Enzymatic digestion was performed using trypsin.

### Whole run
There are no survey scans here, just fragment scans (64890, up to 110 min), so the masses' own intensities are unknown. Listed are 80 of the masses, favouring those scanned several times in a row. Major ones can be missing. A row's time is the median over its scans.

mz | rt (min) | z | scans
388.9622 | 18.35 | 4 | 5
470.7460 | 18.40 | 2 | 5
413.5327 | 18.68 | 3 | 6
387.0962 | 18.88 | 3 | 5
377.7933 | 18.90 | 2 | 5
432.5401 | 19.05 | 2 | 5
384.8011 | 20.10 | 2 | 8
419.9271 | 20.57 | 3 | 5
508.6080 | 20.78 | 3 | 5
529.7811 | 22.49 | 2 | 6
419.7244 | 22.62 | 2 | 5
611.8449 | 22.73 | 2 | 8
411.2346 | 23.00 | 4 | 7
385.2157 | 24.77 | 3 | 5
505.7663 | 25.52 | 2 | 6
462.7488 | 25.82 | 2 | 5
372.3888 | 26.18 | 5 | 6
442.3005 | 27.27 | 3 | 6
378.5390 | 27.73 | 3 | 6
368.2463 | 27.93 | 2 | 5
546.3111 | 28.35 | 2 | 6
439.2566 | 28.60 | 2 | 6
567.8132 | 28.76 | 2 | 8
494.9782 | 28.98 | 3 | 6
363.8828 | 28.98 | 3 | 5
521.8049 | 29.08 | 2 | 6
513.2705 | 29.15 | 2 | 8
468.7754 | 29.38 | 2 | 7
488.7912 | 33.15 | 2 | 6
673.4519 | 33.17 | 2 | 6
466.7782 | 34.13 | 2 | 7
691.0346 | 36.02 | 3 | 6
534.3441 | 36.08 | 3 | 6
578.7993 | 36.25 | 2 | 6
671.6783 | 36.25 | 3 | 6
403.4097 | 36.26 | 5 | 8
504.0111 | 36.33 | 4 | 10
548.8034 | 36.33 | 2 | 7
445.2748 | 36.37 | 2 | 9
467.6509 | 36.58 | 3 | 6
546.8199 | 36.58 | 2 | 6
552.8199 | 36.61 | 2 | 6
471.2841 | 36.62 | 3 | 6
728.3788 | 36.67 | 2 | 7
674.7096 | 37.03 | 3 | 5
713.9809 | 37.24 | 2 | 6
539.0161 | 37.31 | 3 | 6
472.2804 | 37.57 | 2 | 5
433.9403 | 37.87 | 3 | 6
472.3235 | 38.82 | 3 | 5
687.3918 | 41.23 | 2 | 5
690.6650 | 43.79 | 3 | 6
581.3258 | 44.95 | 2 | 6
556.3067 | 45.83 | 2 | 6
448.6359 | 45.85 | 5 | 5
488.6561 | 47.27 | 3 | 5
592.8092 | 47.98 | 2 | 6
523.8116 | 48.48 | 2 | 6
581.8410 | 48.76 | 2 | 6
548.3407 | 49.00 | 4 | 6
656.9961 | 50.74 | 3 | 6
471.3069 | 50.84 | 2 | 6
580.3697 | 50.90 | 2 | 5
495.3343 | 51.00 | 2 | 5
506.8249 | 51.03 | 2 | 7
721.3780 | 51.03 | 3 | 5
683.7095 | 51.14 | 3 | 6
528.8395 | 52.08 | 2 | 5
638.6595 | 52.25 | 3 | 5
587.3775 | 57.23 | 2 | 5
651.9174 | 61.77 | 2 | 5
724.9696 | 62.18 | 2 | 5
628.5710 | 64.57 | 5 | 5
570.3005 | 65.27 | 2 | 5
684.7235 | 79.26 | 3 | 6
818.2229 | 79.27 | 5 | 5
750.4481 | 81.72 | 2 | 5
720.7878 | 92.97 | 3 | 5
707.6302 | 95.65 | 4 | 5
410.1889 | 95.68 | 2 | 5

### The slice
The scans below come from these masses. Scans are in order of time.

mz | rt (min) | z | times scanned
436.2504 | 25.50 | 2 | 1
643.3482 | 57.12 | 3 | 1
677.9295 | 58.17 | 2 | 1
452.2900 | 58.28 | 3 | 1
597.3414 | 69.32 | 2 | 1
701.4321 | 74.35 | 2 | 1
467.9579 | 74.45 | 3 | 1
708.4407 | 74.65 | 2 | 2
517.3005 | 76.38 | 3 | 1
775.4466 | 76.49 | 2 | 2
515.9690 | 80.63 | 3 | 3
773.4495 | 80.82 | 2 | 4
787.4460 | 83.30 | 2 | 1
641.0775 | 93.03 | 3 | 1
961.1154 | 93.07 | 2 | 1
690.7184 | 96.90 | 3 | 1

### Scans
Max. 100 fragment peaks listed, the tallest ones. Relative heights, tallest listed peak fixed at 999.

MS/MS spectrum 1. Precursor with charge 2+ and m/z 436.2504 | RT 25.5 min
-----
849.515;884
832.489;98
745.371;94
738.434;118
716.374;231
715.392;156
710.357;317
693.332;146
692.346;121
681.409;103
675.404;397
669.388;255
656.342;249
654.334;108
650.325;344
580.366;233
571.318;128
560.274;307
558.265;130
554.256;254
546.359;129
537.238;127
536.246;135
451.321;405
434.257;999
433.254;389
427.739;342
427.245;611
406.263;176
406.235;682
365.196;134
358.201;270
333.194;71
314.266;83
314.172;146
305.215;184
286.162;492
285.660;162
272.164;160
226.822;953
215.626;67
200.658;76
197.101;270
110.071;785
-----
Possible peptides: not identified

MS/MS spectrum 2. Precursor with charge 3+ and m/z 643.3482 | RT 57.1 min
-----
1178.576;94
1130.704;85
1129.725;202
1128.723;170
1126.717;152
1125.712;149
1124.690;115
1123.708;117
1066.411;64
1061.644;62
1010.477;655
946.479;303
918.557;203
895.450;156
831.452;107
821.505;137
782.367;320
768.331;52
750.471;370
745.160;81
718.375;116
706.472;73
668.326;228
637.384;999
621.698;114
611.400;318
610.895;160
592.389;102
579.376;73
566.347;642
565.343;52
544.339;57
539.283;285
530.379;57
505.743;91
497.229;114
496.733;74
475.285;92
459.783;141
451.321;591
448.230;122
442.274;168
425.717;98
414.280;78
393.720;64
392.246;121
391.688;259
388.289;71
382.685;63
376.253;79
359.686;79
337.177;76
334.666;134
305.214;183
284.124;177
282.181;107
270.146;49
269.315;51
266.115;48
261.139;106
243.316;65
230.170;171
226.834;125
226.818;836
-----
Possible peptides:
* [TMTpro]-SM[Oxidation]ENIDPALADK[TMTpro] (prob. 99%)
Labelled peaks:
| m/z | ion |
|---|---|
| 451.321 | y1 |
| 566.347 | y2 |
| 637.384 | y3 |
| 750.471 | y4 |
| 821.505 | y5 |
| 918.557 | y6 |
| 459.783 | y6 2+ |
| 392.246 | b1 |
| 539.283 | b2 |
| 668.326 | b3 |
| 782.367 | b4 |
| 895.450 | b5 |
| 1010.477 | b6 |
| 1178.576 | b8 |
| 475.285 | b2-CH4SO |
| 831.452 | b5-CH4SO |
| 946.479 | b6-CH4SO |
| 282.181 | PAL internal |
| 284.124 | DPA internal |
| 305.214 | intact tag |

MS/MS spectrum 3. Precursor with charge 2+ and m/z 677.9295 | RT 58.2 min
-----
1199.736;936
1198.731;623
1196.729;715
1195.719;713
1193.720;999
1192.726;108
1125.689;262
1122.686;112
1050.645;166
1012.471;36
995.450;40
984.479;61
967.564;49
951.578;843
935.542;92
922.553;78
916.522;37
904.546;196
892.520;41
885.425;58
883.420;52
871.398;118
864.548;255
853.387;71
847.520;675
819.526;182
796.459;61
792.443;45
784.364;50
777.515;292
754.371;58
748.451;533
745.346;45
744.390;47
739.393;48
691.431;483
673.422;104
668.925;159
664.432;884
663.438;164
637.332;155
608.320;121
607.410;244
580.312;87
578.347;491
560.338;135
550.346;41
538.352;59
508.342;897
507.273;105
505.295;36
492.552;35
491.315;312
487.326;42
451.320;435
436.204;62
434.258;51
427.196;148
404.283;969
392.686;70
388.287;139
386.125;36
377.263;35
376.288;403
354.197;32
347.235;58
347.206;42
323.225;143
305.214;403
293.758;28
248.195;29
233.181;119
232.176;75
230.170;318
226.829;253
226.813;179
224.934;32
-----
Possible peptides:
* [TMTpro]-VSSLGVGK[TMTpro] (prob. 99%)
Labelled peaks:
| m/z | ion |
|---|---|
| 451.320 | y1 |
| 508.342 | y2 |
| 607.410 | y3 |
| 664.432 | y4 |
| 777.515 | y5 |
| 864.548 | y6 |
| 951.578 | y7 |
| 404.283 | b1 |
| 491.315 | b2 |
| 578.347 | b3 |
| 691.431 | b4 |
| 748.451 | b5 |
| 847.520 | b6 |
| 904.546 | b7 |
| 560.338 | b3-H2O |
| 673.422 | b4-H2O |
| 376.288 | a1 |
| 550.346 | a3 |
| 663.438 | a4 |
| 819.526 | a6 |
| 668.925 | precursor-H2O 2+ |
| 305.214 | intact tag |

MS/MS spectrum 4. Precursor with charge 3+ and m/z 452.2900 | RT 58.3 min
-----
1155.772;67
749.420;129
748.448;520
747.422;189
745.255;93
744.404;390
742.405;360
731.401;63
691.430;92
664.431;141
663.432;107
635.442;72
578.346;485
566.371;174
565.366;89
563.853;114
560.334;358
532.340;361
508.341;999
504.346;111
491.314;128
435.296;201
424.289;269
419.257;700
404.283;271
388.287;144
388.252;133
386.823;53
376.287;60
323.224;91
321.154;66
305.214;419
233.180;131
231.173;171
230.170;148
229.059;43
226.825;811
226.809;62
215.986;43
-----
The same neutral mass as scan 3, in a different charge state and at about the same time. Shared peaks include scan 3's b1, b2, b3, b4, b5, y2 and y4.
Possible peptides:
* [TMTpro]-VSSLGVGK[TMTpro] (prob. 99%)
Labelled peaks:
| m/z | ion |
|---|---|
| 508.341 | y2 |
| 664.431 | y4 |
| 404.283 | b1 |
| 491.314 | b2 |
| 578.346 | b3 |
| 691.430 | b4 |
| 748.448 | b5 |
| 560.334 | b3-H2O |
| 376.287 | a1 |
| 663.432 | a4 |
| 305.214 | intact tag |

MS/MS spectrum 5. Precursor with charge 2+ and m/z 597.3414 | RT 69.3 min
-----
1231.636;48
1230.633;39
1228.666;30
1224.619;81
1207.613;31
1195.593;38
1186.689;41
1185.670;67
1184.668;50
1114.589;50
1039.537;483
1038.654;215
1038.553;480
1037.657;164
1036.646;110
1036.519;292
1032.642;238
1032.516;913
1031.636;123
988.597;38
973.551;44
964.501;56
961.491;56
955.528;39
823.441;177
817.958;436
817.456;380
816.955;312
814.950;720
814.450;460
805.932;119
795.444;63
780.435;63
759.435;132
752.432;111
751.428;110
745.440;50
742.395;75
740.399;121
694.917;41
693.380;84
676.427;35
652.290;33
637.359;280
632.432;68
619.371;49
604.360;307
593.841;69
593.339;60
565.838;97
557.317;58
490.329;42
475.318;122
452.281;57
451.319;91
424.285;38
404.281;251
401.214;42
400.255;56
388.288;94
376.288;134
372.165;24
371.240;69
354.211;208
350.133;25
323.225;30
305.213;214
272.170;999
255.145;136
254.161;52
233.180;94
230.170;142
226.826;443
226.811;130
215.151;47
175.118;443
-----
Possible peptides:
* [TMTpro]-FANWPVR (prob. 85%)
Labelled peaks:
| m/z | ion |
|---|---|
| 175.118 | y1 |
| 371.240 | y3 |
| 557.317 | y4 |
| 742.395 | y6 |
| 452.281 | b1 |
| 637.359 | b3 |
| 823.441 | b4 |
| 354.211 | y3-NH3 |
| 424.285 | a1 |
| 795.444 | a4 |
| 305.213 | intact tag |
Another precursor seems to contribute: [TMTpro]-VAEFFGK[TMTpro]EPR/3 at m/z 596.68, with y2 272.170, y3 401.214, b2 475.318, b3 604.360, b4 751.428, y7 1184.668

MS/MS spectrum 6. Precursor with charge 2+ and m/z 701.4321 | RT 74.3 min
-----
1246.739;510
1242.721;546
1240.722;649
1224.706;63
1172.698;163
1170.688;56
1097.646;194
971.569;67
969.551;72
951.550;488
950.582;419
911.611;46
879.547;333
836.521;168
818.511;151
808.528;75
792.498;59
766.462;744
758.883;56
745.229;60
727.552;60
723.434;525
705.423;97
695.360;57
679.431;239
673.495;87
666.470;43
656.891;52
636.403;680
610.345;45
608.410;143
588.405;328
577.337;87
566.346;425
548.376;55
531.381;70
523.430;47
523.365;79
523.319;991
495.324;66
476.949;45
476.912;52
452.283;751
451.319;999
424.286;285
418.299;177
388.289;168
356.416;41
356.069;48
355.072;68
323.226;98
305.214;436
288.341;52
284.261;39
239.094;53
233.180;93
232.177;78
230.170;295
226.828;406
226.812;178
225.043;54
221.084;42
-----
Possible peptides:
* [TMTpro]-FAISIDK[TMTpro] (prob. 99%)
Labelled peaks:
| m/z | ion |
|---|---|
| 451.319 | y1 |
| 566.346 | y2 |
| 679.431 | y3 |
| 766.462 | y4 |
| 879.547 | y5 |
| 950.582 | y6 |
| 452.283 | b1 |
| 523.319 | b2 |
| 636.403 | b3 |
| 723.434 | b4 |
| 836.521 | b5 |
| 951.550 | b6 |
| 705.423 | b4-H2O |
| 818.511 | b5-H2O |
| 424.286 | a1 |
| 495.324 | a2 |
| 608.410 | a3 |
| 808.528 | a5 |
| 305.214 | intact tag |

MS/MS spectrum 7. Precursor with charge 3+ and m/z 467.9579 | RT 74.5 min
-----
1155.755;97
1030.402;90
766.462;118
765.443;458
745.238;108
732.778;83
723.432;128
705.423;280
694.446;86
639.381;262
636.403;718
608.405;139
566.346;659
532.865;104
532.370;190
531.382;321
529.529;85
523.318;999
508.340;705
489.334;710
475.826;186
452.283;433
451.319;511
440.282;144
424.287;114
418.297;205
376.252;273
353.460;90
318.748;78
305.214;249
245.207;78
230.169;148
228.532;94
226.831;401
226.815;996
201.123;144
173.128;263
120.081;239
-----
The same neutral mass as scan 6, in a different charge state and at about the same time. The peaks in common include that scan's b1, b2, b3, b4, y1, y2 and y4.
Possible peptides:
* [TMTpro]-FAISIDK[TMTpro] (prob. 99%)
Labelled peaks:
| m/z | ion |
|---|---|
| 451.319 | y1 |
| 566.346 | y2 |
| 766.462 | y4 |
| 452.283 | b1 |
| 523.318 | b2 |
| 636.403 | b3 |
| 723.432 | b4 |
| 705.423 | b4-H2O |
| 424.287 | a1 |
| 608.405 | a3 |
| 173.128 | IS-CO internal |
| 201.123 | IS internal |
| 120.081 | imm(F) |
| 305.214 | intact tag |

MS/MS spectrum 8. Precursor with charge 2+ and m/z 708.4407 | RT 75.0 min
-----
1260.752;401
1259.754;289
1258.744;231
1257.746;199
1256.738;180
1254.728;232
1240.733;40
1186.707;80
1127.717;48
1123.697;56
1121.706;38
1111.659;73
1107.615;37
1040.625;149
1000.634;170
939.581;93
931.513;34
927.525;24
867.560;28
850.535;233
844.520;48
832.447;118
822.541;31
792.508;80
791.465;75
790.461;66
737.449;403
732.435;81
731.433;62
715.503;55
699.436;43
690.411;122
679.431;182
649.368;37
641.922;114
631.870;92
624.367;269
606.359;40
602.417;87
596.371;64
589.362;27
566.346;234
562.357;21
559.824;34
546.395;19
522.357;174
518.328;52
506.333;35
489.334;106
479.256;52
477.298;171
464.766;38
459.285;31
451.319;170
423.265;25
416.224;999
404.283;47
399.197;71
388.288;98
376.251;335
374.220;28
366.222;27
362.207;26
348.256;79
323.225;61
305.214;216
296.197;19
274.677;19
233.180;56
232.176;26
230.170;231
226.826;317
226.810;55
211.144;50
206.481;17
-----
Possible peptides:
* [TMTpro]-ATFLLK[TMTpro]D (prob. 99%)
Labelled peaks:
| m/z | ion |
|---|---|
| 566.346 | y2 |
| 679.431 | y3 |
| 792.508 | y4 |
| 939.581 | y5 |
| 1040.625 | y6 |
| 376.251 | b1 |
| 477.298 | b2 |
| 624.367 | b3 |
| 737.449 | b4 |
| 850.535 | b5 |
| 641.922 | b6 2+ |
| 459.285 | b2-H2O |
| 606.359 | b3-H2O |
| 348.256 | a1 |
| 596.371 | a3 |
| 822.541 | a5 |
| 699.436 | precursor-H2O 2+ |
| 362.207 | TFL internal |
| 305.214 | intact tag |

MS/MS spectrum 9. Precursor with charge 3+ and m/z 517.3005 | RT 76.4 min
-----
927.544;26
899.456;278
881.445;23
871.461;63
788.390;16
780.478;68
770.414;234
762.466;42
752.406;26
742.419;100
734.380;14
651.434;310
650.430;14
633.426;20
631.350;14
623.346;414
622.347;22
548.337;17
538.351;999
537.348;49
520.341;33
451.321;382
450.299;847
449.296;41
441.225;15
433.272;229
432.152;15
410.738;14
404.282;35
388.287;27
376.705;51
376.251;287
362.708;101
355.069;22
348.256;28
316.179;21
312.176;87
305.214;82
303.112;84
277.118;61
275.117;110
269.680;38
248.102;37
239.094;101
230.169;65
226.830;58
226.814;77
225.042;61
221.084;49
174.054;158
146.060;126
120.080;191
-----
Possible peptides:
* [TMTpro]-AGW[Trp->Kynurenin]FELSK[TMTpro] (prob. 90%)
Labelled peaks:
| m/z | ion |
|---|---|
| 451.321 | y1 |
| 538.351 | y2 |
| 269.680 | y2 2+ |
| 651.434 | y3 |
| 780.478 | y4 |
| 927.544 | y5 |
| 376.251 | b1 |
| 433.272 | b2 |
| 623.346 | b3 |
| 770.414 | b4 |
| 899.456 | b5 |
| 520.341 | y2-H2O |
| 633.426 | y3-H2O |
| 762.466 | y4-H2O |
| 752.406 | b4-H2O |
| 881.445 | b5-H2O |
| 348.256 | a1 |
| 742.419 | a4 |
| 871.461 | a5 |
| 248.102 | GW[Trp->Kynurenin] internal |
| 277.118 | FE internal |
| 120.080 | imm(F) |
| 305.214 | intact tag |

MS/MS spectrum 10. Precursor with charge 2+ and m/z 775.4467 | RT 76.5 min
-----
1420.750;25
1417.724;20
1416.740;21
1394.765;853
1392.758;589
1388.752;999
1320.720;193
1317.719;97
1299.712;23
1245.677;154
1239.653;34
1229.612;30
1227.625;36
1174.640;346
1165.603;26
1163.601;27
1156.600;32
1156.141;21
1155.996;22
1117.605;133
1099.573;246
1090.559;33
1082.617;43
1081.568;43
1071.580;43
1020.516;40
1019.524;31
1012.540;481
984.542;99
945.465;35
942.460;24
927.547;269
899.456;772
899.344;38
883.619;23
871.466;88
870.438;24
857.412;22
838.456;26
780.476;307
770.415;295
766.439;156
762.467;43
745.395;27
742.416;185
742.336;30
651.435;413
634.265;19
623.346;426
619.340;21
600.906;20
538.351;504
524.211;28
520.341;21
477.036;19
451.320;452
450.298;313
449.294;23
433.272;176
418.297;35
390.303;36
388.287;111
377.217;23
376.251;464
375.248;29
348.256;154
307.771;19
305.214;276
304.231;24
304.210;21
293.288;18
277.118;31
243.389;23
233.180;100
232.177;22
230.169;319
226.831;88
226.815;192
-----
The same neutral mass as scan 9, at another charge and at about the same time. The peaks in common include that scan's b3, b4, b5, y1, y2, y3, y4 and y5.
Possible peptides:
* [TMTpro]-AGW[Trp->Kynurenin]FELSK[TMTpro] (prob. 90%)
Labelled peaks:
| m/z | ion |
|---|---|
| 451.320 | y1 |
| 538.351 | y2 |
| 651.435 | y3 |
| 780.476 | y4 |
| 927.547 | y5 |
| 1174.640 | y7 |
| 376.251 | b1 |
| 433.272 | b2 |
| 623.346 | b3 |
| 770.415 | b4 |
| 899.456 | b5 |
| 1012.540 | b6 |
| 1099.573 | b7 |
| 520.341 | y2-H2O |
| 762.467 | y4-H2O |
| 1081.568 | b7-H2O |
| 348.256 | a1 |
| 742.416 | a4 |
| 871.466 | a5 |
| 984.542 | a6 |
| 1071.580 | a7 |
| 766.439 | precursor-H2O 2+ |
| 277.118 | FE internal |
| 524.211 | GW[Trp->Kynurenin]FE internal |
| 305.214 | intact tag |

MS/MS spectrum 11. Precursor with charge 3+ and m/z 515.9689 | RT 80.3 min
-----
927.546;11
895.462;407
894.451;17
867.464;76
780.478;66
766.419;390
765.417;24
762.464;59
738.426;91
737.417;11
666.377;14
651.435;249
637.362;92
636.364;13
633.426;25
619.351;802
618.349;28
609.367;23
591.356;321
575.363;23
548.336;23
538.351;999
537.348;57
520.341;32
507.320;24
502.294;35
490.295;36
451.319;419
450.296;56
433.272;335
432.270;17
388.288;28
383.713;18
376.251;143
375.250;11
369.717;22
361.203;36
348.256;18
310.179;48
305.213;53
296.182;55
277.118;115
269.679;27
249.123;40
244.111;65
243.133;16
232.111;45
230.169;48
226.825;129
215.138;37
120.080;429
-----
Relative to scan 10, this peptide measures about 3.99 Da lighter. Shared peaks include scan 10's b1, b2, y1, y2, y3, y4 and y5. Moved by the same mass: scan 10's b3 to 619.351, b4 to 766.419, b5 to 895.462.
Possible peptides:
* [TMTpro]-AGWFELSK[TMTpro] (prob. 99%)
Labelled peaks:
| m/z | ion |
|---|---|
| 451.319 | y1 |
| 538.351 | y2 |
| 269.679 | y2 2+ |
| 651.435 | y3 |
| 780.478 | y4 |
| 927.546 | y5 |
| 376.251 | b1 |
| 433.272 | b2 |
| 619.351 | b3 |
| 766.419 | b4 |
| 895.462 | b5 |
| 520.341 | y2-H2O |
| 633.426 | y3-H2O |
| 762.464 | y4-H2O |
| 348.256 | a1 |
| 591.356 | a3 |
| 738.426 | a4 |
| 867.464 | a5 |
| 215.138 | EL-CO internal |
| 243.133 | EL internal |
| 249.123 | FE-CO internal |
| 277.118 | FE internal |
| 120.080 | imm(F) |
| 305.213 | intact tag |

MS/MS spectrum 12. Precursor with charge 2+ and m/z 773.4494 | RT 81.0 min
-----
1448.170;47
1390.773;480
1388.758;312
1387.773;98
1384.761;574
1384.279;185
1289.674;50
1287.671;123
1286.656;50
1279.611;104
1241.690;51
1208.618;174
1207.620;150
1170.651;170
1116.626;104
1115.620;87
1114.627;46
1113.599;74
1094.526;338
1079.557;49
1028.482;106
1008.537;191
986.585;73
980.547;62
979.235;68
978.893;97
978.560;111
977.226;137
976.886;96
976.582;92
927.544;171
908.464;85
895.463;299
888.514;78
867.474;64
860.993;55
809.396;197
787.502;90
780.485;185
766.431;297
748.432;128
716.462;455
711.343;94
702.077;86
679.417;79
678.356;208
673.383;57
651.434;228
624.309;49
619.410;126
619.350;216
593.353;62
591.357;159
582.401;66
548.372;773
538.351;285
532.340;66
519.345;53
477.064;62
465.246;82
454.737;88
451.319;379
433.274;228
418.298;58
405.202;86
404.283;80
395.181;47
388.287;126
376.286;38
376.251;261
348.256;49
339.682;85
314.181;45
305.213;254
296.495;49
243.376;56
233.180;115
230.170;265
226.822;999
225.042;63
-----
The same neutral mass as scan 11, at another charge. Recurring here: that scan's b2, b3, b5, y1, y2, y3, y4 and y5.
Possible peptides:
* [TMTpro]-AGWFELSK[TMTpro] (prob. 99%)
Labelled peaks:
| m/z | ion |
|---|---|
| 451.319 | y1 |
| 538.351 | y2 |
| 651.434 | y3 |
| 780.485 | y4 |
| 927.544 | y5 |
| 1170.651 | y7 |
| 376.251 | b1 |
| 433.274 | b2 |
| 619.350 | b3 |
| 895.463 | b5 |
| 1008.537 | b6 |
| 348.256 | a1 |
| 591.357 | a3 |
| 980.547 | a6 |
| 305.213 | intact tag |

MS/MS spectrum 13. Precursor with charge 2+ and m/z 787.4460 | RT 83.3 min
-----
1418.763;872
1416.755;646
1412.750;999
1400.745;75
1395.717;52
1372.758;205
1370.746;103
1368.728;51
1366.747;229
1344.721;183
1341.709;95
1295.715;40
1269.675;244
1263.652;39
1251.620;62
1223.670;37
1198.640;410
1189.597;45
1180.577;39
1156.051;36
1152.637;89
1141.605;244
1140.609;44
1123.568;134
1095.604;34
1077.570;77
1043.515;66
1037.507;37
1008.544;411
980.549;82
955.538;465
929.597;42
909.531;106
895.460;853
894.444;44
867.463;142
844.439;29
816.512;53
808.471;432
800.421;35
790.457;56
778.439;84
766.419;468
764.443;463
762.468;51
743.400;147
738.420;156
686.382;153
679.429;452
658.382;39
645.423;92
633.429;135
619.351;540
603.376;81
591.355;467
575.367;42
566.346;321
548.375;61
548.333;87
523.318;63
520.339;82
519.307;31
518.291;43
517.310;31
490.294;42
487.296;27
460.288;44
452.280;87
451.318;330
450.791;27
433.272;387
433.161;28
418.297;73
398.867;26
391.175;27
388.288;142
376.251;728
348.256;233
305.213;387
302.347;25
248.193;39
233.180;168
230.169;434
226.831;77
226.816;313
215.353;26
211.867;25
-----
Compared with scan 11, this peptide measures about 27.99 Da heavier. The peaks in common include that scan's b1, b2, b3, b4, b5 and y1. Moved by the same mass: that scan's y2 to 566.346, y3 to 679.429, y4 to 808.471, y5 to 955.538.
Possible peptides:
* [TMTpro]-AGWFELS[Formyl]K[TMTpro] (prob. 90%)
Labelled peaks:
| m/z | ion |
|---|---|
| 451.318 | y1 |
| 566.346 | y2 |
| 679.429 | y3 |
| 808.471 | y4 |
| 955.538 | y5 |
| 1198.640 | y7 |
| 376.251 | b1 |
| 433.272 | b2 |
| 619.351 | b3 |
| 766.419 | b4 |
| 895.460 | b5 |
| 1008.544 | b6 |
| 1123.568 | b7 |
| 548.333 | y2-H2O |
| 790.457 | y4-H2O |
| 348.256 | a1 |
| 591.355 | a3 |
| 738.420 | a4 |
| 867.463 | a5 |
| 980.549 | a6 |
| 778.439 | precursor-H2O 2+ |
| 391.175 | GWF internal |
| 305.213 | intact tag |

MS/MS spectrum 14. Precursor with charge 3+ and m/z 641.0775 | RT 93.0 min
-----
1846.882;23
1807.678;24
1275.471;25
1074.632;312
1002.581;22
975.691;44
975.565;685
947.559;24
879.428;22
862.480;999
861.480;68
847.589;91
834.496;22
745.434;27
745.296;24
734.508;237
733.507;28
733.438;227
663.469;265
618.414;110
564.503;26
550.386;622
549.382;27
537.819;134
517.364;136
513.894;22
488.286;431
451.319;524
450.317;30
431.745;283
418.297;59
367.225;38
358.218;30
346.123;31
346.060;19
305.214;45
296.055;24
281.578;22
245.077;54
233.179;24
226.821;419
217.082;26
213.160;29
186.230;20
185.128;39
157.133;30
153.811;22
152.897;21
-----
Possible peptides:
* [TMTpro]-LVTDELVIALVK[TMTpro] (prob. 99%)
Labelled peaks:
| m/z | ion |
|---|---|
| 451.319 | y1 |
| 550.386 | y2 |
| 663.469 | y3 |
| 734.508 | y4 |
| 847.589 | y5 |
| 418.297 | b1 |
| 517.364 | b2 |
| 618.414 | b3 |
| 733.438 | b4 |
| 862.480 | b5 |
| 975.565 | b6 |
| 1074.632 | b7 |
| 157.133 | IA-CO internal |
| 185.128 | IA internal |
| 213.160 | LV internal |
| 217.082 | TD internal |
| 245.077 | DE internal |
| 346.123 | TDE internal |
| 305.214 | intact tag |

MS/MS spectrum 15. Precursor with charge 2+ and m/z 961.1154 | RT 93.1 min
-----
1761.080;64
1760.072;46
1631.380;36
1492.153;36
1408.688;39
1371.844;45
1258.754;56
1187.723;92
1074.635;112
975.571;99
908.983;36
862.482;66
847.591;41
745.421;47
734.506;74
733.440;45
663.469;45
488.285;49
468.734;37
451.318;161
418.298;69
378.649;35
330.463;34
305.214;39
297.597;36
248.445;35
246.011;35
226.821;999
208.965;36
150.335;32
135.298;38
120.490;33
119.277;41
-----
The same neutral mass as scan 14, at another charge and at about the same time. Shared peaks include scan 14's b4, b5, b6, b7, y1, y3, y4 and y5.
Possible peptides:
* [TMTpro]-LVTDELVIALVK[TMTpro] (prob. 99%)
Labelled peaks:
| m/z | ion |
|---|---|
| 451.318 | y1 |
| 663.469 | y3 |
| 734.506 | y4 |
| 847.591 | y5 |
| 418.298 | b1 |
| 733.440 | b4 |
| 862.482 | b5 |
| 975.571 | b6 |
| 1074.635 | b7 |
| 1187.723 | b8 |
| 1258.754 | b9 |
| 1371.844 | b10 |
| 305.214 | intact tag |

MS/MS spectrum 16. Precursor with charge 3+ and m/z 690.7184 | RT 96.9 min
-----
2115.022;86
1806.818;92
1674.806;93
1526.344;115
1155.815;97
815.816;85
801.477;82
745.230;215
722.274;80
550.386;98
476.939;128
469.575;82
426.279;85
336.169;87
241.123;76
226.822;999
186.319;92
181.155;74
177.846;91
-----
Possible peptides: no reliable match

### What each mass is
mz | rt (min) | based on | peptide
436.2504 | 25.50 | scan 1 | no label
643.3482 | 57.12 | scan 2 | [TMTpro]-SM[Oxidation]ENIDPALADK[TMTpro]
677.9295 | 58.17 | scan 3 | [TMTpro]-VSSLGVGK[TMTpro]
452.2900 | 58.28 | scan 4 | [TMTpro]-VSSLGVGK[TMTpro]
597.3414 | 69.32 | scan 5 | [TMTpro]-FANWPVR
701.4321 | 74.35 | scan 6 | [TMTpro]-FAISIDK[TMTpro]
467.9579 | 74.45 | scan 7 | [TMTpro]-FAISIDK[TMTpro]
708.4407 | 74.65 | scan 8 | [TMTpro]-ATFLLK[TMTpro]D
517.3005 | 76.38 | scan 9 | [TMTpro]-AGW[Trp->Kynurenin]FELSK[TMTpro]
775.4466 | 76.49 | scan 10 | [TMTpro]-AGW[Trp->Kynurenin]FELSK[TMTpro]
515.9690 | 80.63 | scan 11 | [TMTpro]-AGWFELSK[TMTpro]
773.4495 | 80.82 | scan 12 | [TMTpro]-AGWFELSK[TMTpro]
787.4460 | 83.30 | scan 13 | [TMTpro]-AGWFELS[Formyl]K[TMTpro]
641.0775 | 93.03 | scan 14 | [TMTpro]-LVTDELVIALVK[TMTpro]
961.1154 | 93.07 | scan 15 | [TMTpro]-LVTDELVIALVK[TMTpro]
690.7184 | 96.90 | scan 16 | no label